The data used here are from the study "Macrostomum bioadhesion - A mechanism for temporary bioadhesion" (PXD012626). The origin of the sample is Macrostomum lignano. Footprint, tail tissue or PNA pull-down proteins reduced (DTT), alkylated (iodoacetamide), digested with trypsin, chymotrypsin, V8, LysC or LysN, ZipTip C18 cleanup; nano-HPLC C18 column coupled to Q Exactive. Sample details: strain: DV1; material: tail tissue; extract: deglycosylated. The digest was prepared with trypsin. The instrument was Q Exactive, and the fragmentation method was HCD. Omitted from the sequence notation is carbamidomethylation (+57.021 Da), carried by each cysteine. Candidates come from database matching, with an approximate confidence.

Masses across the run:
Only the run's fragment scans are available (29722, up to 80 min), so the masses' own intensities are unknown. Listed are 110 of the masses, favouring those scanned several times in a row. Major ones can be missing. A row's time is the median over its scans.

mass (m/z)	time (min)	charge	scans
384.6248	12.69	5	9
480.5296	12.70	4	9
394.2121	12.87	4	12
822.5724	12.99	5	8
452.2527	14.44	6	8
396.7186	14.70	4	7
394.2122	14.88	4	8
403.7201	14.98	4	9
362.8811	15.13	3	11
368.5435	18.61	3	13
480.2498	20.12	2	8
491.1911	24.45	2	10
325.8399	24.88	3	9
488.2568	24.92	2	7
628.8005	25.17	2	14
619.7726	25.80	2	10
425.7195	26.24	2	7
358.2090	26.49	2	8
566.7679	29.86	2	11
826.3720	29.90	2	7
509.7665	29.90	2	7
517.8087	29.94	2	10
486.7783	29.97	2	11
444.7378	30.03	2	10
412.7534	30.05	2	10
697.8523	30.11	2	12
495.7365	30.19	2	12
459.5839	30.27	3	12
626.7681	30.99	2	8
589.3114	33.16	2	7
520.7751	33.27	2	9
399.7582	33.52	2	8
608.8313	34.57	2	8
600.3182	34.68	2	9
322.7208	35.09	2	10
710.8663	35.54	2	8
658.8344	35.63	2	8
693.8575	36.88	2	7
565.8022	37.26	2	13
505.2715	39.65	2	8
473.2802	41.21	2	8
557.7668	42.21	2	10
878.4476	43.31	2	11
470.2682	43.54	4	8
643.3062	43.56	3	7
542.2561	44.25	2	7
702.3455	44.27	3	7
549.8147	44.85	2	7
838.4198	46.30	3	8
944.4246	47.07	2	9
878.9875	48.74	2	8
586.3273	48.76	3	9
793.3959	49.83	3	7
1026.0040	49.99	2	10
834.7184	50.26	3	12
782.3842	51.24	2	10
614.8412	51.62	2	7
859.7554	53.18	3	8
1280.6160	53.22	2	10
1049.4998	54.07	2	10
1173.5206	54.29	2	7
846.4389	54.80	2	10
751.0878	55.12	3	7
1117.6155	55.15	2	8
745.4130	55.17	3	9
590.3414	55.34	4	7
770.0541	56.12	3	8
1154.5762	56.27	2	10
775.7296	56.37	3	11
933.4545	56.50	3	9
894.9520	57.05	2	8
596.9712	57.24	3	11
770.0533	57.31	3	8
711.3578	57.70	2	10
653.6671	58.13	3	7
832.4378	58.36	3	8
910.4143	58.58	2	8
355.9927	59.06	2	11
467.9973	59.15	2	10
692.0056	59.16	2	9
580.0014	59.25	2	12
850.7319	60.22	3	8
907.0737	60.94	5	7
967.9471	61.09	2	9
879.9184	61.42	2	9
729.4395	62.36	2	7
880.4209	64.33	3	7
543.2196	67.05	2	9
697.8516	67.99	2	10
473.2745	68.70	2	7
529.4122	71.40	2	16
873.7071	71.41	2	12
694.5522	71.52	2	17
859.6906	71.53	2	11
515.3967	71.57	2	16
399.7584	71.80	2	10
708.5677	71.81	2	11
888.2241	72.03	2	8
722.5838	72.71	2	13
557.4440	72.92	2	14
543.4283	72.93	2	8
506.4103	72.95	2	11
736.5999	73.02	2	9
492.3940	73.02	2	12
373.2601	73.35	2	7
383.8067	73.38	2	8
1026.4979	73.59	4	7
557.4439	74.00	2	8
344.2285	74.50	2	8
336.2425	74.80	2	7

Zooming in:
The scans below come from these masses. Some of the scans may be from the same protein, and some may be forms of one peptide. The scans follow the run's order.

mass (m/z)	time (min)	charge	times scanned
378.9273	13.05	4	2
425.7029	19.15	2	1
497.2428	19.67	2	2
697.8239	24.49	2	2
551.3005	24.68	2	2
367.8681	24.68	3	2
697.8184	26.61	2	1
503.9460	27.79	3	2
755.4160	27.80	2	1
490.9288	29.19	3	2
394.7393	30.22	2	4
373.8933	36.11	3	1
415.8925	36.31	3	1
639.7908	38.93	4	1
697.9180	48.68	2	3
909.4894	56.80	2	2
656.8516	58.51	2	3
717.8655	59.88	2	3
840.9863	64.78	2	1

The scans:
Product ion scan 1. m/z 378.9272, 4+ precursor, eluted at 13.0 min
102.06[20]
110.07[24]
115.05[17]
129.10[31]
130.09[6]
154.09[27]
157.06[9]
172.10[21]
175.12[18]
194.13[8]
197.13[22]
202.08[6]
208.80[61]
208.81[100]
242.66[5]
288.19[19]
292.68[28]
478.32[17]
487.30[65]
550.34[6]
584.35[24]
Peptide: SNMDHTNEPPSKR
Assignment confidence: 0.90
Protein: K Homology domain-containing protein (BOX15_Mlig033523g1, A0A267GC81)
Fragment annotation: 175.12 [y1], 487.30 [y4], 584.35 [y5], 292.68 [y5^2], 202.08 [b2], 102.06 [imm(E)], 110.07 [imm(H)]

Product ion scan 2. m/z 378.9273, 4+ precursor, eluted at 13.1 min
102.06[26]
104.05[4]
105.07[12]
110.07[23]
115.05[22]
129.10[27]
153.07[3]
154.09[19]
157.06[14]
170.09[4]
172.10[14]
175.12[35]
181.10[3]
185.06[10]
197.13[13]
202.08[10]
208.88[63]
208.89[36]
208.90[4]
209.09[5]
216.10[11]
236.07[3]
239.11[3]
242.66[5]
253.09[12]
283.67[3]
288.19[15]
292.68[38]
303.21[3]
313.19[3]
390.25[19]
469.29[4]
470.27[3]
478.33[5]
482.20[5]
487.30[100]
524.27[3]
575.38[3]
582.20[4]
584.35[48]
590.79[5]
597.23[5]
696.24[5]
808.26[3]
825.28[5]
The same precursor as scan 1 and at about the same time. Shared peaks include that scan's b2, y1, y4, y5 and y5^2.
Peptide: SNMDHTNEPPSKR
Assignment confidence: 0.99
Protein: K Homology domain-containing protein (BOX15_Mlig033523g1, A0A267GC81)
Fragment annotation: 175.12 [y1], 303.21 [y2], 390.25 [y3], 487.30 [y4], 584.35 [y5], 292.68 [y5^2], 590.79 [y10^2], 202.08 [b2], 469.29 [y4-H2O], 470.27 [y4-NH3], 283.67 [y5-H2O^2], 524.27 [y9-H2O^2], 185.06 [b2-NH3], 597.23 [b11-NH3^2], 216.10 [int TN], 239.11 [int HT], 253.09 [int DH], 313.19 [int PSK], 482.20 [int HTNE], 102.06 [imm(E)], 104.05 [imm(M)], 110.07 [imm(H)]

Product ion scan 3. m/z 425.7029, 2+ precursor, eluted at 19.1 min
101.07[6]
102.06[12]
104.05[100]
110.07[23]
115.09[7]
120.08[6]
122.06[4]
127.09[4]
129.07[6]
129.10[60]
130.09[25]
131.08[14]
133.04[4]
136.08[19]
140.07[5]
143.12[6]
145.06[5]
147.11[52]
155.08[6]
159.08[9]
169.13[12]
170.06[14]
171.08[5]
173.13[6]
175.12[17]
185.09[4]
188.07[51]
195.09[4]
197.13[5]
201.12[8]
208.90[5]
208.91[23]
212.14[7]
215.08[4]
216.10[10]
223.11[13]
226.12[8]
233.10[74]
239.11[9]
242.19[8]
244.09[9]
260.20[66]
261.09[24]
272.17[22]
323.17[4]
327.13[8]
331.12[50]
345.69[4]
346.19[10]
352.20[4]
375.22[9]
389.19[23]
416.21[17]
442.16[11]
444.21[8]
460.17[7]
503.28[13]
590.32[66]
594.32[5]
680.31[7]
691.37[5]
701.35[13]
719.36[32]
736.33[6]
Peptide: MESGADIK
Assignment confidence: 0.99
Protein: K Homology domain-containing protein (BOX15_Mlig033523g1, A0A267GC81)
Fragment annotation: 147.11 [y1], 260.20 [y2], 375.22 [y3], 503.28 [y5], 590.32 [y6], 719.36 [y7], 261.09 [b2], 129.10 [y1-H2O], 130.09 [y1-NH3], 242.19 [y2-H2O], 701.35 [y7-H2O], 233.10 [a2], 101.07 [int GA-CO], 129.07 [int GA], 145.06 [int SG], 216.10 [int SGA], 244.09 [int GAD], 331.12 [int SGAD], 102.06 [imm(E)], 104.05 [imm(M)]

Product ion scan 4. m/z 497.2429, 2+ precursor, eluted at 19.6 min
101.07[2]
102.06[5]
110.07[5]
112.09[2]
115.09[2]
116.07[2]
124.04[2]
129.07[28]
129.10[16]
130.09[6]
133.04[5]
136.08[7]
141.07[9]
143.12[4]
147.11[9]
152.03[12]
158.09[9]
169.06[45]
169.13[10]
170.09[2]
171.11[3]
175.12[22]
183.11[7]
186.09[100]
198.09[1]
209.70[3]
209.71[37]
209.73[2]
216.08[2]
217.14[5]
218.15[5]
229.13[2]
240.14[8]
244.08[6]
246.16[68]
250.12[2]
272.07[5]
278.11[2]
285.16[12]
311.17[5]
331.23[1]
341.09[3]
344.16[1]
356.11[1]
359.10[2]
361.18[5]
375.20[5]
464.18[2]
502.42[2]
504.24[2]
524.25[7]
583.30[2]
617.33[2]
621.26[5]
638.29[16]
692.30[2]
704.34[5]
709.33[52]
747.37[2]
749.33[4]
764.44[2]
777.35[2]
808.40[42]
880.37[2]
Peptide: GQVANYDAR
Assignment confidence: 0.99
Protein: K Homology domain-containing protein (BOX15_Mlig033523g1, A0A267GC81)
Fragment annotation: 175.12 [y1], 246.16 [y2], 361.18 [y3], 524.25 [y4], 638.29 [y5], 709.33 [y6], 808.40 [y7], 186.09 [b2], 285.16 [b3], 229.13 [y2-NH3], 344.16 [y3-NH3], 621.26 [y5-NH3], 692.30 [y6-NH3], 169.06 [b2-NH3], 158.09 [a2], 143.12 [int VA-CO], 171.11 [int VA], 250.12 [int NY-CO], 278.11 [int NY], 464.18 [int ANYD], 101.07 [imm(Q)], 112.09 [imm(R-NH3)], 136.08 [imm(Y)]

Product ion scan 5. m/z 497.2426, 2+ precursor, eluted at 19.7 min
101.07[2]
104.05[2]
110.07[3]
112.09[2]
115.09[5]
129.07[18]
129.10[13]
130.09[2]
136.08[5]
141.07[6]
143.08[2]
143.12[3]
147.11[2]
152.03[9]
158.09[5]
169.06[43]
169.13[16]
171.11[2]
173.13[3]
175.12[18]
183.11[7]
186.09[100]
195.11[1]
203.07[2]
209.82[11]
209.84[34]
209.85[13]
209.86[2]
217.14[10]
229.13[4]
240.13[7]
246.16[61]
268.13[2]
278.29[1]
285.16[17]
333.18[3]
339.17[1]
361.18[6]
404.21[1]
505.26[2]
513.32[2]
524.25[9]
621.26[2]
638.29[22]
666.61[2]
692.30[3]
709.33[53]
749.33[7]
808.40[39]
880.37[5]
The same precursor as scan 4 and at about the same time. Recurring here: scan 4's b3, y1, y2, y3, y4, y5, y6 and y7.
Peptide: GQVANYDAR
Assignment confidence: 0.99
Protein: K Homology domain-containing protein (BOX15_Mlig033523g1, A0A267GC81)
Fragment annotation: 175.12 [y1], 246.16 [y2], 361.18 [y3], 524.25 [y4], 638.29 [y5], 709.33 [y6], 808.40 [y7], 186.09 [b2], 285.16 [b3], 229.13 [y2-NH3], 621.26 [y5-NH3], 692.30 [y6-NH3], 169.06 [b2-NH3], 268.13 [b3-NH3], 339.17 [b4-NH3], 158.09 [a2], 143.12 [int VA-CO], 171.11 [int VA], 101.07 [imm(Q)], 112.09 [imm(R-NH3)], 136.08 [imm(Y)]

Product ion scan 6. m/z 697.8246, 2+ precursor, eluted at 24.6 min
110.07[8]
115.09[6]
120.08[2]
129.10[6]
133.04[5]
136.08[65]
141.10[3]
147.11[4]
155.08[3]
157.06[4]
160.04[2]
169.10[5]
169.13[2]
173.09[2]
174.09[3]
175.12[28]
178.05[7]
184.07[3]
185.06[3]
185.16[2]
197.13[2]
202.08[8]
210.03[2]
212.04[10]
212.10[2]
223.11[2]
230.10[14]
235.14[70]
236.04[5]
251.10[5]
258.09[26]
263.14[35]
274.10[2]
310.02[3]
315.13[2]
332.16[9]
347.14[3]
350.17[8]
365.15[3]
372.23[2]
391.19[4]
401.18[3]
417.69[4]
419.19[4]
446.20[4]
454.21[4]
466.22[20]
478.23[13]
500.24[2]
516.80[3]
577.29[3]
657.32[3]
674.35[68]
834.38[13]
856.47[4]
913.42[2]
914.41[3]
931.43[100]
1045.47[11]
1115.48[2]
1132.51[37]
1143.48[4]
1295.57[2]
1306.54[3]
Peptide: VYSNPCPVSTDR
Assignment confidence: 0.99
Protein: K Homology domain-containing protein (BOX15_Mlig033523g1, A0A267GC81)
Fragment annotation: 175.12 [y1], 391.19 [y3], 478.23 [y4], 577.29 [y5], 674.35 [y6], 834.38 [y7], 417.69 [y7^2], 931.43 [y8], 466.22 [y8^2], 1045.47 [y9], 1132.51 [y10], 1295.57 [y11], 263.14 [b2], 350.17 [b3], 657.32 [y6-NH3], 913.42 [y8-H2O], 914.41 [y8-NH3], 1115.48 [y10-NH3], 332.16 [b3-H2O], 446.20 [b4-H2O], 235.14 [a2], 169.13 [int PV-CO], 174.09 [int SN-CO], 184.07 [int SN-H2O], 197.13 [int PV], 202.08 [int SN], 212.10 [int NP], 223.11 [int YS-CO], 230.10 [int PC-CO], 251.10 [int YS], 258.09 [int PC], 347.14 [int YSN-H2O], 365.15 [int YSN], 454.21 [int PCPV], 500.24 [int PVSTD], 133.04 [imm(C(cam))], 136.08 [imm(Y)]

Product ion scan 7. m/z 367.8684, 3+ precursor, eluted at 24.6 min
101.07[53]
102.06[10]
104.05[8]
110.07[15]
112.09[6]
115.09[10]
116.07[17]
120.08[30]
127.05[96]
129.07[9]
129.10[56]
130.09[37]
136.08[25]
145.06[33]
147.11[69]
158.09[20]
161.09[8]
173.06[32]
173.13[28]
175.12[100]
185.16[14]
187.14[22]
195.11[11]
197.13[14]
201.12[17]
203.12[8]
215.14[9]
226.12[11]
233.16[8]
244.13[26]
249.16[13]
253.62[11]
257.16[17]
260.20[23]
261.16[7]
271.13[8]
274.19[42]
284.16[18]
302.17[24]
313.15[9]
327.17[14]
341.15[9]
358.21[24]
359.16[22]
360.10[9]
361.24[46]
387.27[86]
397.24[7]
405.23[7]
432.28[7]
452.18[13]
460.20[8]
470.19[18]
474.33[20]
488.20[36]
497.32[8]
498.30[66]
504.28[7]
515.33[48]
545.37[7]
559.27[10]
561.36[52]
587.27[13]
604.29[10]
Peptide: KDDEVQLVR
Assignment confidence: 0.99
Protein: KOW domain-containing protein (A0A1I8GE18)
Fragment annotation: 175.12 [y1], 274.19 [y2], 387.27 [y3], 515.33 [y4], 244.13 [b2], 359.16 [b3], 488.20 [b4], 587.27 [b5], 158.09 [y1-NH3], 257.16 [y2-NH3], 497.32 [y4-H2O], 498.30 [y4-NH3], 226.12 [b2-H2O], 341.15 [b3-H2O], 470.19 [b4-H2O], 460.20 [a4], 559.27 [a5], 360.10 [int DDE], 101.07 [imm(Q)], 102.06 [imm(E)], 112.09 [imm(R-NH3)]

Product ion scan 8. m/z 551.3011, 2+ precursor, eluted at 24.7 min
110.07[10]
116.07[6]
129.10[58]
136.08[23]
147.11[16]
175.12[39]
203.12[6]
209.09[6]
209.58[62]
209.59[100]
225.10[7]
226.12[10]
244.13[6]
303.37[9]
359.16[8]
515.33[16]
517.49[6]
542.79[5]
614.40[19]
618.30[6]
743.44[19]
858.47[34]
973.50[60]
The same neutral mass as scan 7, in a different charge state and at about the same time. Shared peaks include scan 7's b2, b3, y1 and y4.
Peptide: KDDEVQLVR
Assignment confidence: 0.99
Protein: KOW domain-containing protein (A0A1I8GE18)
Fragment annotation: 175.12 [y1], 515.33 [y4], 614.40 [y5], 743.44 [y6], 858.47 [y7], 973.50 [y8], 244.13 [b2], 359.16 [b3], 226.12 [b2-H2O], 542.79 [p-NH3^2]

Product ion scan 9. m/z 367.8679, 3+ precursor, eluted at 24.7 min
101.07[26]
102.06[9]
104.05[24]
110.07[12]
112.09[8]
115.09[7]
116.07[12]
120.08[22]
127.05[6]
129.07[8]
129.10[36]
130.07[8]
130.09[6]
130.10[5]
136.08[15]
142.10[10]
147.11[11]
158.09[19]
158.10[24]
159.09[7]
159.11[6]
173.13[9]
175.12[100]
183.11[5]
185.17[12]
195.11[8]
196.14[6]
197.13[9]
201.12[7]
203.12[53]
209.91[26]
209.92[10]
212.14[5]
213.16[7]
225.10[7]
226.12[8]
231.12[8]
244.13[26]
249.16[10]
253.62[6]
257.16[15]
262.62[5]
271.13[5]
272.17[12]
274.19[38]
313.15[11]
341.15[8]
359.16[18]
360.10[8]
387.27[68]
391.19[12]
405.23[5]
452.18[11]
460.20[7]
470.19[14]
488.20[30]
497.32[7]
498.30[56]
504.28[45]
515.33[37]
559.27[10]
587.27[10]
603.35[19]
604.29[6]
The same precursor as scan 7 and at about the same time. The peaks in common include that scan's b2, b3, b4, b5, y1, y2, y3 and y4.
Peptide: KDDEVQLVR
Assignment confidence: 0.99
Protein: KOW domain-containing protein (A0A1I8GE18)
Fragment annotation: 175.12 [y1], 274.19 [y2], 387.27 [y3], 515.33 [y4], 244.13 [b2], 359.16 [b3], 488.20 [b4], 587.27 [b5], 158.09 [y1-NH3], 257.16 [y2-NH3], 497.32 [y4-H2O], 498.30 [y4-NH3], 226.12 [b2-H2O], 341.15 [b3-H2O], 470.19 [b4-H2O], 460.20 [a4], 559.27 [a5], 185.17 [int LV-CO], 213.16 [int LV], 360.10 [int DDE], 101.07 [imm(Q)], 102.06 [imm(E)], 112.09 [imm(R-NH3)]

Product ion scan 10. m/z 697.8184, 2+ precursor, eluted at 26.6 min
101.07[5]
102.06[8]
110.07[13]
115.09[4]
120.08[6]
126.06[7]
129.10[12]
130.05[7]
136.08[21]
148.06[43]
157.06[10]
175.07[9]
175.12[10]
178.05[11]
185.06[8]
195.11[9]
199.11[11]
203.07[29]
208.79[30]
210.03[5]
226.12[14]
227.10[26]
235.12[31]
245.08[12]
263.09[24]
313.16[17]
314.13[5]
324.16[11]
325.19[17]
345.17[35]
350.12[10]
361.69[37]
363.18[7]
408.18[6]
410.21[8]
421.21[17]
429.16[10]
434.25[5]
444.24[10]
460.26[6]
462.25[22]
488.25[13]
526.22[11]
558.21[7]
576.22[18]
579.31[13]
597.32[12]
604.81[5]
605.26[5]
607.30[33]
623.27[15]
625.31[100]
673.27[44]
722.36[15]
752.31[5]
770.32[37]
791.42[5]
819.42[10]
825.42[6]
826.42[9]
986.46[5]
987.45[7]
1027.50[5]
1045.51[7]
Peptide: HPQVYPPPESDE
Assignment confidence: 0.99
Protein: Cytochrome c oxidase subunit (BOX15_Mlig011441g1, A0A267DD16)
Fragment annotation: 148.06 [y1], 263.09 [y2], 350.12 [y3], 576.22 [y5], 673.27 [y6], 770.32 [y7], 235.12 [b2], 363.18 [b3], 462.25 [b4], 625.31 [b5], 722.36 [b6], 361.69 [b6^2], 819.42 [b7], 410.21 [b7^2], 1045.51 [b9], 130.05 [y1-H2O], 245.08 [y2-H2O], 558.21 [y5-H2O], 752.31 [y7-H2O], 345.17 [b3-H2O], 444.24 [b4-H2O], 607.30 [b5-H2O], 1027.50 [b9-H2O], 434.25 [a4], 597.32 [a5], 791.42 [a7], 175.07 [int SD-CO], 185.06 [int SD-H2O], 195.11 [int PP], 199.11 [int PE-CO], 203.07 [int SD], 226.12 [int PQ], 227.10 [int PE], 314.13 [int PES], 324.16 [int PPE], 325.19 [int PQV], 421.21 [int PPPE], 429.16 [int PESD], 488.25 [int PQVY], 526.22 [int PPESD], 623.27 [int PPPESD], 101.07 [imm(Q)], 102.06 [imm(E)], 110.07 [imm(H)], 136.08 [imm(Y)]

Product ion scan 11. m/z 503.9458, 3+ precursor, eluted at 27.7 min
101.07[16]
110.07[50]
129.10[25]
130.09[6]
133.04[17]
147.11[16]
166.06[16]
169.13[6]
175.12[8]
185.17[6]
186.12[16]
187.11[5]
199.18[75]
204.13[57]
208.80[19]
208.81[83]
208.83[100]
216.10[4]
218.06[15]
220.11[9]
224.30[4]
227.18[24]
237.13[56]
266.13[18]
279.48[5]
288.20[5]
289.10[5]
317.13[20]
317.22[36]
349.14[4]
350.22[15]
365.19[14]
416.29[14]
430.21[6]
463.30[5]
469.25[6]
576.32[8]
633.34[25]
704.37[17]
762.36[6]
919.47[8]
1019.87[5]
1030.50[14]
Peptide: LLVHQSQAGCVIGK
Assignment confidence: 0.99
Protein: K Homology domain-containing protein (BOX15_Mlig033523g1, A0A267GC81)
Fragment annotation: 147.11 [y1], 204.13 [y2], 317.22 [y3], 416.29 [y4], 576.32 [y5], 633.34 [y6], 704.37 [y7], 919.47 [y9], 227.18 [b2], 463.30 [b4], 129.10 [y1-H2O], 130.09 [y1-NH3], 186.12 [y2-H2O], 187.11 [y2-NH3], 1030.50 [y10-NH3], 199.18 [a2], 216.10 [int QS], 218.06 [int GC], 237.13 [int VH], 266.13 [int HQ], 289.10 [int AGC], 317.13 [int GCV], 350.22 [int LVH], 365.19 [int VHQ], 430.21 [int GCVI], 101.07 [imm(Q)], 110.07 [imm(H)], 133.04 [imm(C(cam))]

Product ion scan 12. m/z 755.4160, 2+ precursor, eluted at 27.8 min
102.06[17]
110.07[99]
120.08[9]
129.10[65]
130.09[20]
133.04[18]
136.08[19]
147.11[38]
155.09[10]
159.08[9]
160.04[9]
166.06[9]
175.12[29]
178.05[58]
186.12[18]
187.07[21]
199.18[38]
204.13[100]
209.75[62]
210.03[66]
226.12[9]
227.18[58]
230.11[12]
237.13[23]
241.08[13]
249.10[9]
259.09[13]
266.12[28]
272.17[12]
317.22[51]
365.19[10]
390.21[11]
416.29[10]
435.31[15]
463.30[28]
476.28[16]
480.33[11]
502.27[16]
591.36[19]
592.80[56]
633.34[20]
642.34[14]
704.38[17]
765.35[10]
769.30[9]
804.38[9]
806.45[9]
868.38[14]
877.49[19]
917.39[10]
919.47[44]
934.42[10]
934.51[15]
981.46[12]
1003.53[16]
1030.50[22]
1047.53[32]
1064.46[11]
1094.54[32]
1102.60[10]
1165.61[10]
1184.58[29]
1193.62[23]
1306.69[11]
Same neutral mass as scan 11, at another charge and at about the same time. Shared peaks include that scan's b4, y1, y2, y3, y4, y6, y7 and y9.
Peptide: LLVHQSQAGCVIGK
Assignment confidence: 0.99
Protein: K Homology domain-containing protein (BOX15_Mlig033523g1, A0A267GC81)
Fragment annotation: 147.11 [y1], 204.13 [y2], 317.22 [y3], 416.29 [y4], 633.34 [y6], 704.38 [y7], 919.47 [y9], 1047.53 [y10], 1184.58 [y11], 592.80 [y11^2], 642.34 [y12^2], 227.18 [b2], 463.30 [b4], 591.36 [b5], 806.45 [b7], 877.49 [b8], 934.51 [b9], 1094.54 [b10], 1193.62 [b11], 1306.69 [b12], 129.10 [y1-H2O], 130.09 [y1-NH3], 186.12 [y2-H2O], 1030.50 [y10-NH3], 199.18 [a2], 435.31 [a4], 1165.61 [a11], 237.13 [int VH], 266.12 [int HQ], 365.19 [int VHQ], 110.07 [imm(H)], 133.04 [imm(C(cam))]

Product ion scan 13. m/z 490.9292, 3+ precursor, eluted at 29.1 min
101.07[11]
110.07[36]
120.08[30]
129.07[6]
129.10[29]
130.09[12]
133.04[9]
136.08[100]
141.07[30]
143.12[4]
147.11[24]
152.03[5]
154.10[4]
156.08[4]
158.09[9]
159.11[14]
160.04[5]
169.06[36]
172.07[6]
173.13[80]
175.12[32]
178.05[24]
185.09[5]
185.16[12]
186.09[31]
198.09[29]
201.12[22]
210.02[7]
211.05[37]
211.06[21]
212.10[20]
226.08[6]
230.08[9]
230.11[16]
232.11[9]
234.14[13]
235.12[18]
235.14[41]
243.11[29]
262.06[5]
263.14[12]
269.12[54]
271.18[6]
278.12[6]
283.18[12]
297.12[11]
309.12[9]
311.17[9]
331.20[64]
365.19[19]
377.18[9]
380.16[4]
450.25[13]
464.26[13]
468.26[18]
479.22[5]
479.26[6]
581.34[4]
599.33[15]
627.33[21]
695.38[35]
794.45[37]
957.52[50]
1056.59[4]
Peptide: ANGATVYVNLHPSK
Assignment confidence: 0.99
Protein: KOW domain-containing protein (A0A1I8GE18)
Fragment annotation: 147.11 [y1], 234.14 [y2], 331.20 [y3], 468.26 [y4], 581.34 [y5], 695.38 [y6], 794.45 [y7], 957.52 [y8], 479.26 [y8^2], 1056.59 [y9], 186.09 [b2], 243.11 [b3], 129.10 [y1-H2O], 130.09 [y1-NH3], 450.25 [y4-H2O], 169.06 [b2-NH3], 226.08 [b3-NH3], 297.12 [b4-NH3], 158.09 [a2], 101.07 [int GA-CO], 129.07 [int GA], 172.07 [int NG], 173.13 [int TV-CO], 185.09 [int PS], 201.12 [int TV], 212.10 [int GAT-H2O], 230.11 [int GAT], 235.12 [int HP], 235.14 [int VY-CO], 263.14 [int VY], 365.19 [int NLH], 377.18 [int YVN], 464.26 [int VNLH], 110.07 [imm(H)], 136.08 [imm(Y)]

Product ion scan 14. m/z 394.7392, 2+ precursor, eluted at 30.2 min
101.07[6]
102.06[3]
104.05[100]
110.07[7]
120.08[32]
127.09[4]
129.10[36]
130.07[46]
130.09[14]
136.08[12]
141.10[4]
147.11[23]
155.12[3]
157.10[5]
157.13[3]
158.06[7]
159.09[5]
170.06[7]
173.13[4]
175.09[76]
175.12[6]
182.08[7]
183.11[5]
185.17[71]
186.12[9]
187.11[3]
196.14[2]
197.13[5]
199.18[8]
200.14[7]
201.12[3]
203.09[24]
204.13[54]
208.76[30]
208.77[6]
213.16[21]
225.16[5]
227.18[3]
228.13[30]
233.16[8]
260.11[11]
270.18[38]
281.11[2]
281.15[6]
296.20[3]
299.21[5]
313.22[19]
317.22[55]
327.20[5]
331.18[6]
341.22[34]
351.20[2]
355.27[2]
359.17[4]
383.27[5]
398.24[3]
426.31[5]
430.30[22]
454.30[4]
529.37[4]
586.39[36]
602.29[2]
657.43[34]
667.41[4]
Peptide: MAGVIIGK
Assignment confidence: 0.99
Protein: K Homology domain-containing protein (BOX15_Mlig033523g1, A0A267GC81)
Fragment annotation: 147.11 [y1], 204.13 [y2], 317.22 [y3], 430.30 [y4], 529.37 [y5], 586.39 [y6], 657.43 [y7], 203.09 [b2], 260.11 [b3], 359.17 [b4], 129.10 [y1-H2O], 130.09 [y1-NH3], 186.12 [y2-H2O], 187.11 [y2-NH3], 299.21 [y3-H2O], 175.09 [a2], 331.18 [a4], 157.10 [int GV], 185.17 [int VI-CO], 199.18 [int II-CO], 213.16 [int VI], 227.18 [int II], 228.13 [int AGV], 270.18 [int GVI], 341.22 [int AGVI], 383.27 [int GVII], 104.05 [imm(M)]

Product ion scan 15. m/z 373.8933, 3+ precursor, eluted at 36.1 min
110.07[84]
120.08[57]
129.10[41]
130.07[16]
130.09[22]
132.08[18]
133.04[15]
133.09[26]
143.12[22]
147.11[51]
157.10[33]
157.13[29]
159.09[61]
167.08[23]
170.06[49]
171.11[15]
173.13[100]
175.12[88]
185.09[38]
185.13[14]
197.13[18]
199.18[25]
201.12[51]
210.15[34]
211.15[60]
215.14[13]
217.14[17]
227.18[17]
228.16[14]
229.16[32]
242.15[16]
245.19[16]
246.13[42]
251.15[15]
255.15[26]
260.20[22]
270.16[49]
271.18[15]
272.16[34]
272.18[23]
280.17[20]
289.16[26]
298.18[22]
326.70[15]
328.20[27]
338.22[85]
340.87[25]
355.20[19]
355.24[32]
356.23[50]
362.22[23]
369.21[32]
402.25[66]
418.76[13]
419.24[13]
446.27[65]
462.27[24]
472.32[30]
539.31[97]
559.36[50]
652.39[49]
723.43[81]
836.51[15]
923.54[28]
Peptide: VPSLAIHLNR
Assignment confidence: 0.99
Protein: Uncharacterized protein (BOX15_Mlig019903g2, A0A267H1N7)
Fragment annotation: 175.12 [y1], 289.16 [y2], 402.25 [y3], 539.31 [y4], 270.16 [y4^2], 652.39 [y5], 326.70 [y5^2], 723.43 [y6], 362.22 [y6^2], 836.51 [y7], 418.76 [y7^2], 923.54 [y8], 462.27 [y8^2], 340.87 [y9^3], 197.13 [b2], 272.16 [int SLA], 280.17 [int PSL-H2O], 298.18 [int PSL], 369.21 [int PSLA], 110.07 [imm(H)]

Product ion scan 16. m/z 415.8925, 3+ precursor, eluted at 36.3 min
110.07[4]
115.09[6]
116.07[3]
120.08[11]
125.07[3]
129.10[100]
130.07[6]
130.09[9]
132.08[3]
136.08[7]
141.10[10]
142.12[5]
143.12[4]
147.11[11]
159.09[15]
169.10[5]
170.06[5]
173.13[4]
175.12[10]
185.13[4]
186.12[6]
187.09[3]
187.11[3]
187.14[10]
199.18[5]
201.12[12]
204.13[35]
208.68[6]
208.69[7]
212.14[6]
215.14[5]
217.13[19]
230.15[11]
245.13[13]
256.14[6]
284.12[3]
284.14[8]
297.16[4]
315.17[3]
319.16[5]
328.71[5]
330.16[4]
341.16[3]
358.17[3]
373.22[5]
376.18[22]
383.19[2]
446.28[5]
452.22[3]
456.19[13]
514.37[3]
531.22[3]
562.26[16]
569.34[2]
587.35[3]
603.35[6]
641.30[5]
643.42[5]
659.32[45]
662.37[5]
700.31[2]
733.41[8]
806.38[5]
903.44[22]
Peptide: ITKPFPWGDGK
Assignment confidence: 0.99
Protein: Cytochrome c oxidase subunit (BOX15_Mlig011441g1, A0A267DD16)
Fragment annotation: 147.11 [y1], 204.13 [y2], 319.16 [y3], 376.18 [y4], 562.26 [y5], 659.32 [y6], 330.16 [y6^2], 806.38 [y7], 903.44 [y8], 452.22 [y8^2], 215.14 [b2], 587.35 [b5], 129.10 [y1-H2O], 130.09 [y1-NH3], 186.12 [y2-H2O], 187.11 [y2-NH3], 358.17 [y4-H2O], 641.30 [y6-H2O], 569.34 [b5-H2O], 187.14 [a2], 341.16 [int PWG], 373.22 [int KPF], 456.19 [int PWGD], 700.31 [int PFPWGD], 120.08 [imm(F)], 159.09 [imm(W)]

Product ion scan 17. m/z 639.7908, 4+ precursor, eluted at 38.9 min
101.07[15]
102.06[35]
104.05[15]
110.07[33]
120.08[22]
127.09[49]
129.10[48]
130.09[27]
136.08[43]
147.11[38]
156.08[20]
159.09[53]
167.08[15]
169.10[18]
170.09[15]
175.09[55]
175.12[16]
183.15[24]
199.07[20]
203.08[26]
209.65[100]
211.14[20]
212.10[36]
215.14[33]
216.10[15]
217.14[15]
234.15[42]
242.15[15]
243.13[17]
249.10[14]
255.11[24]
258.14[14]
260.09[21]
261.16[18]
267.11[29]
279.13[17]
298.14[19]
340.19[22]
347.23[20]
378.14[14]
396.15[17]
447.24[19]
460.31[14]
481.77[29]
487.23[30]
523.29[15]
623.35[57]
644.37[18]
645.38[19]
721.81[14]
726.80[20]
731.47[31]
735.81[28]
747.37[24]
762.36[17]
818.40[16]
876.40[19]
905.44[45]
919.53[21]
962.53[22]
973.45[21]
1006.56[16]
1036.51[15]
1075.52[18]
Peptide: EHEFHESHPDGPALPNWEWNK
Assignment confidence: 0.90
Protein: Cytochrome c oxidase subunit (BOX15_Mlig011441g1, A0A267DD16)
Fragment annotation: 147.11 [y1], 261.16 [y2], 447.24 [y3], 762.36 [y5], 876.40 [y6], 973.45 [y7], 487.23 [y7^2], 267.11 [b2], 396.15 [b3], 735.81 [b13^2], 129.10 [y1-H2O], 130.09 [y1-NH3], 249.10 [b2-H2O], 378.14 [b3-H2O], 726.80 [b13-H2O^2], 102.06 [a1], 110.07 [imm(H)], 120.08 [imm(F)], 159.09 [imm(W)]

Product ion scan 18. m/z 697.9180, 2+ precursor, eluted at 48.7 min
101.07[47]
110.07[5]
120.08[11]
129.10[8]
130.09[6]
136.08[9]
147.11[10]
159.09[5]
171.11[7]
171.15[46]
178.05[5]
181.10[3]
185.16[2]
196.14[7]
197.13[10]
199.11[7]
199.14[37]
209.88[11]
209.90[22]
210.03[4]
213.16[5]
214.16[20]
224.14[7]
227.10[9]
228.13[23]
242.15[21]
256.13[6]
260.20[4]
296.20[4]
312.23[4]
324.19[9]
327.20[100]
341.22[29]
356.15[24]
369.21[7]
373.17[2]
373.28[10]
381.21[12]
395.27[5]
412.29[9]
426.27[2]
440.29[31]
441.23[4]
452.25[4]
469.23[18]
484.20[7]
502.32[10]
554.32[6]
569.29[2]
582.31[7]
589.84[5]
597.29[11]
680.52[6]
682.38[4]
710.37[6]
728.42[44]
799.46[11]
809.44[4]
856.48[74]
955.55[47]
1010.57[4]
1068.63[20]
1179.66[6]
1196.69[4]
Peptide: VVQLVGAPEELLK
Assignment confidence: 0.99
Protein: K Homology domain-containing protein (BOX15_Mlig033523g1, A0A267GC81)
Fragment annotation: 147.11 [y1], 260.20 [y2], 373.28 [y3], 502.32 [y4], 728.42 [y6], 799.46 [y7], 856.48 [y8], 955.55 [y9], 1068.63 [y10], 1196.69 [y11], 199.14 [b2], 327.20 [b3], 440.29 [b4], 129.10 [y1-H2O], 130.09 [y1-NH3], 1179.66 [y11-NH3], 589.84 [y11-H2O^2], 171.15 [a2], 412.29 [a4], 185.16 [int LV-CO], 199.11 [int PE-CO], 213.16 [int LV], 214.16 [int QL-CO], 227.10 [int PE], 228.13 [int VQ], 242.15 [int QL], 341.22 [int VQL], 356.15 [int PEE], 469.23 [int PEEL], 582.31 [int PEELL], 101.07 [imm(Q)]

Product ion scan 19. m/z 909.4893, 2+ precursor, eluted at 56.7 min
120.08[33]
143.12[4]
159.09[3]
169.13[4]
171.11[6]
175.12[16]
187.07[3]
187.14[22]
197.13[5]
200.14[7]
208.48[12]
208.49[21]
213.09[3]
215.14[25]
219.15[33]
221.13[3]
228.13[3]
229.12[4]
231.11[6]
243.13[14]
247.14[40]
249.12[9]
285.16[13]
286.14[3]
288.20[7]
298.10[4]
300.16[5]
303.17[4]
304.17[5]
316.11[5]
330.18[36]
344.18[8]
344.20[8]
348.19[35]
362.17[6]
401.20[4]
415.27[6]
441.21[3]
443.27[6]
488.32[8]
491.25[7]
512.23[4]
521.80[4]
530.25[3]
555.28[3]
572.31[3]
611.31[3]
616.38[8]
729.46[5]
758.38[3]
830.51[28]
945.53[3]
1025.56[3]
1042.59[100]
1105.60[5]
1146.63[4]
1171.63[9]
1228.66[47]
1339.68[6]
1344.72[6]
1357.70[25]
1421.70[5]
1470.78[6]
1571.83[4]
Peptide: VFTLEGEPDTLQSILR
Assignment confidence: 0.99
Protein: K Homology domain-containing protein (BOX15_Mlig033523g1, A0A267GC81)
Fragment annotation: 175.12 [y1], 288.20 [y2], 488.32 [y4], 616.38 [y5], 729.46 [y6], 830.51 [y7], 945.53 [y8], 1042.59 [y9], 521.80 [y9^2], 1171.63 [y10], 1228.66 [y11], 1357.70 [y12], 1470.78 [y13], 1571.83 [y14], 247.14 [b2], 348.19 [b3], 1025.56 [y9-NH3], 1339.68 [y12-H2O], 330.18 [b3-H2O], 443.27 [b4-H2O], 572.31 [b5-H2O], 758.38 [b7-H2O], 219.15 [a2], 187.07 [int EG], 187.14 [int TL-CO], 197.13 [int TL-H2O], 213.09 [int PD], 215.14 [int TL], 221.13 [int FT-CO], 231.11 [int FT-H2O], 243.13 [int LE], 249.12 [int FT], 298.10 [int EGE-H2O], 300.16 [int LEG], 316.11 [int EGE], 344.18 [int TLE], 401.20 [int TLEG], 491.25 [int FTLE], 555.28 [int PDTLQ], 120.08 [imm(F)]

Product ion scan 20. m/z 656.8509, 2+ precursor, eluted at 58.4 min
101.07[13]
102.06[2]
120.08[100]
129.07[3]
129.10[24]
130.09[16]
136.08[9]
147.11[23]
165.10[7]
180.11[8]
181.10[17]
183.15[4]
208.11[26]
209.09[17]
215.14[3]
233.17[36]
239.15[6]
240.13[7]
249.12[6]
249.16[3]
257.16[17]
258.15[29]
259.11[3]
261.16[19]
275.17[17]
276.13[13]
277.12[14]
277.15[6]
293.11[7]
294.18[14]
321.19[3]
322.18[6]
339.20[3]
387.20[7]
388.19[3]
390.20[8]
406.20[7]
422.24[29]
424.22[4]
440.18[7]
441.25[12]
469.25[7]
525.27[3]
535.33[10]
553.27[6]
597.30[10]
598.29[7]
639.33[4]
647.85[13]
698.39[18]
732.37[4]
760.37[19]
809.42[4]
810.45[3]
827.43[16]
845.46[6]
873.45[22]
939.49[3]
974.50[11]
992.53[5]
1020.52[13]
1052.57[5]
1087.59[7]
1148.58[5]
Peptide: QPLFEYLFQK
Assignment confidence: 0.99
Protein: Cytochrome c oxidase subunit (BOX15_Mlig011441g1, A0A267DD16)
Fragment annotation: 147.11 [y1], 275.17 [y2], 422.24 [y3], 535.33 [y4], 698.39 [y5], 827.43 [y6], 974.50 [y7], 1087.59 [y8], 339.20 [b3], 129.10 [y1-H2O], 130.09 [y1-NH3], 257.16 [y2-H2O], 258.15 [y2-NH3], 809.42 [y6-H2O], 208.11 [b2-H2O], 209.09 [b2-NH3], 321.19 [b3-H2O], 322.18 [b3-NH3], 469.25 [b4-NH3], 597.30 [b5-H2O], 598.29 [b5-NH3], 760.37 [b6-H2O], 873.45 [b7-H2O], 1020.52 [b8-H2O], 1148.58 [b9-H2O], 101.07 [a1], 647.85 [p-H2O^2], 233.17 [int LF-CO], 249.12 [int FE-CO], 249.16 [int YL-CO], 259.11 [int FE-H2O], 261.16 [int LF], 276.13 [int FQ], 277.12 [int FE], 277.15 [int YL], 293.11 [int EY], 388.19 [int EYL-H2O], 390.20 [int LFE], 406.20 [int EYL], 424.22 [int YLF], 440.18 [int FEY], 553.27 [int LFEY], 102.06 [imm(E)], 120.08 [imm(F)], 136.08 [imm(Y)]

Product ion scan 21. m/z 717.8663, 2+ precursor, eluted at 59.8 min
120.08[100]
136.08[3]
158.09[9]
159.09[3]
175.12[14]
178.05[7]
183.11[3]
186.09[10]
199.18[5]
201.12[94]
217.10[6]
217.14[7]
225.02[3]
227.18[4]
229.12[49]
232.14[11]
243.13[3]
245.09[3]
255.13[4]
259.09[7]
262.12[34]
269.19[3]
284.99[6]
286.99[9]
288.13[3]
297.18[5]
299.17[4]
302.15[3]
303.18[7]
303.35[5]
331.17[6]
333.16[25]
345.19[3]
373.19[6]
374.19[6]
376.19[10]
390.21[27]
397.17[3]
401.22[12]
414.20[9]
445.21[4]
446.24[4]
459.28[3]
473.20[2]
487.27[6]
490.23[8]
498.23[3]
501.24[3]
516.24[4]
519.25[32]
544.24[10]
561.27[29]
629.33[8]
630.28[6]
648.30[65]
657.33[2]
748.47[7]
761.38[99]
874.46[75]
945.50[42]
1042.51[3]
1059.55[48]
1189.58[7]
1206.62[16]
Peptide: DLFNALLEESAGR
Assignment confidence: 0.99
Protein: K Homology domain-containing protein (BOX15_Mlig033523g1, A0A267GC81)
Fragment annotation: 175.12 [y1], 232.14 [y2], 303.18 [y3], 390.21 [y4], 519.25 [y5], 648.30 [y6], 761.38 [y7], 874.46 [y8], 945.50 [y9], 1059.55 [y10], 1206.62 [y11], 229.12 [b2], 376.19 [b3], 490.23 [b4], 561.27 [b5], 158.09 [y1-NH3], 373.19 [y4-NH3], 501.24 [y5-H2O], 630.28 [y6-H2O], 1042.51 [y10-NH3], 1189.58 [y11-NH3], 473.20 [b4-NH3], 544.24 [b5-NH3], 657.33 [b6-NH3], 201.12 [a2], 186.09 [int NA], 199.18 [int LL-CO], 227.18 [int LL], 243.13 [int LE], 259.09 [int EE], 262.12 [int FN], 299.17 [int NAL], 333.16 [int FNA], 446.24 [int LFNA], 120.08 [imm(F)]

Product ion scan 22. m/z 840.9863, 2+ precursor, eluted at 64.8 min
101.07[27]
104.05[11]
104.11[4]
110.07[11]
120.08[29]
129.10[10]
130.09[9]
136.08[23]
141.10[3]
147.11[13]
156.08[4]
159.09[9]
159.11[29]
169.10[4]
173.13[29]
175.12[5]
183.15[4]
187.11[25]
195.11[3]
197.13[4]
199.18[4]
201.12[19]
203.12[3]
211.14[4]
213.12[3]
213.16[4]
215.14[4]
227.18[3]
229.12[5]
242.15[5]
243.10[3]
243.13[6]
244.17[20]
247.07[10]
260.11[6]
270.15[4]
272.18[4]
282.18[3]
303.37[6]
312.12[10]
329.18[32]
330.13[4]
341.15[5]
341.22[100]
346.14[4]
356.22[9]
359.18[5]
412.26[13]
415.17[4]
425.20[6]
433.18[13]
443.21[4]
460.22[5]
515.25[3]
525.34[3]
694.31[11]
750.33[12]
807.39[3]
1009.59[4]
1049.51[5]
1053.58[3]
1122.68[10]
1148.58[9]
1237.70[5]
Peptide: SIQMVLELLELAPPK
Assignment confidence: 0.99
Protein: K Homology domain-containing protein (BOX15_Mlig033523g1, A0A267GC81)
Fragment annotation: 147.11 [y1], 244.17 [y2], 341.22 [y3], 412.26 [y4], 525.34 [y5], 1009.59 [y9], 1122.68 [y10], 201.12 [b2], 329.18 [b3], 460.22 [b4], 129.10 [y1-H2O], 130.09 [y1-NH3], 173.13 [a2], 141.10 [int AP-CO], 169.10 [int AP], 195.11 [int PP], 199.18 [int LL-CO], 213.16 [int VL], 215.14 [int LE-CO], 227.18 [int LL], 242.15 [int IQ], 243.13 [int LE], 260.11 [int QM], 282.18 [int LAP], 356.22 [int LEL], 359.18 [int QMV], 101.07 [imm(Q)], 104.05 [imm(M)]

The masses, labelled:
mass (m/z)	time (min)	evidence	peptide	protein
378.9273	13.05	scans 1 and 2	SNMDHTNEPPSKR	K Homology domain-containing protein (A0A267GC81)
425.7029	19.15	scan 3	MESGADIK	K Homology domain-containing protein (A0A267GC81)
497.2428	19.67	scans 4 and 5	GQVANYDAR	K Homology domain-containing protein (A0A267GC81)
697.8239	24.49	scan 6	VYSNPCPVSTDR	K Homology domain-containing protein (A0A267GC81)
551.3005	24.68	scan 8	KDDEVQLVR	KOW domain-containing protein (A0A1I8GE18)
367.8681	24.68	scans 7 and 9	KDDEVQLVR	KOW domain-containing protein (A0A1I8GE18)
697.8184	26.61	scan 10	HPQVYPPPESDE	Cytochrome c oxidase subunit (A0A267DD16)
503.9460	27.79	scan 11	LLVHQSQAGCVIGK	K Homology domain-containing protein (A0A267GC81)
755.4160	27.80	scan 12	LLVHQSQAGCVIGK	K Homology domain-containing protein (A0A267GC81)
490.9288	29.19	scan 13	ANGATVYVNLHPSK	KOW domain-containing protein (A0A1I8GE18)
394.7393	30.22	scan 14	MAGVIIGK	K Homology domain-containing protein (A0A267GC81)
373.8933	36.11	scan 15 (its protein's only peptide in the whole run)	VPSLAIHLNR	Uncharacterized protein (A0A267H1N7) (rests on one peptide)
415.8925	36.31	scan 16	ITKPFPWGDGK	Cytochrome c oxidase subunit (A0A267DD16)
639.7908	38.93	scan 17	EHEFHESHPDGPALPNWEWNK	Cytochrome c oxidase subunit (A0A267DD16)
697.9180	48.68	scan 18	VVQLVGAPEELLK	K Homology domain-containing protein (A0A267GC81)
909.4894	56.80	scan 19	VFTLEGEPDTLQSILR	K Homology domain-containing protein (A0A267GC81)
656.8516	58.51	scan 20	QPLFEYLFQK	Cytochrome c oxidase subunit (A0A267DD16)
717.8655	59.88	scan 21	DLFNALLEESAGR	K Homology domain-containing protein (A0A267GC81)
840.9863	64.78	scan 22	SIQMVLELLELAPPK	K Homology domain-containing protein (A0A267GC81)

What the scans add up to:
- Scans 1, 2, 3, 4, 5, 6, 11, 12, 14, 18, 19, 21 and 22: 10 peptides of K Homology domain-containing protein (BOX15_Mlig033523g1, A0A267GC81). These scans cover residues 11-23, 40-47, 74-102, 119-132, 151-199 and 326-333 of its 372 residues.
- Scans 7, 8, 9 and 13: 2 peptides of KOW domain-containing protein (A0A1I8GE18). These scans cover residues 51-59 and 90-103 of its 170 residues.
- Scans 10, 16, 17 and 20: 4 peptides of Cytochrome c oxidase subunit (BOX15_Mlig011441g1, A0A267DD16). These scans cover residues 70-123 of its 123 residues.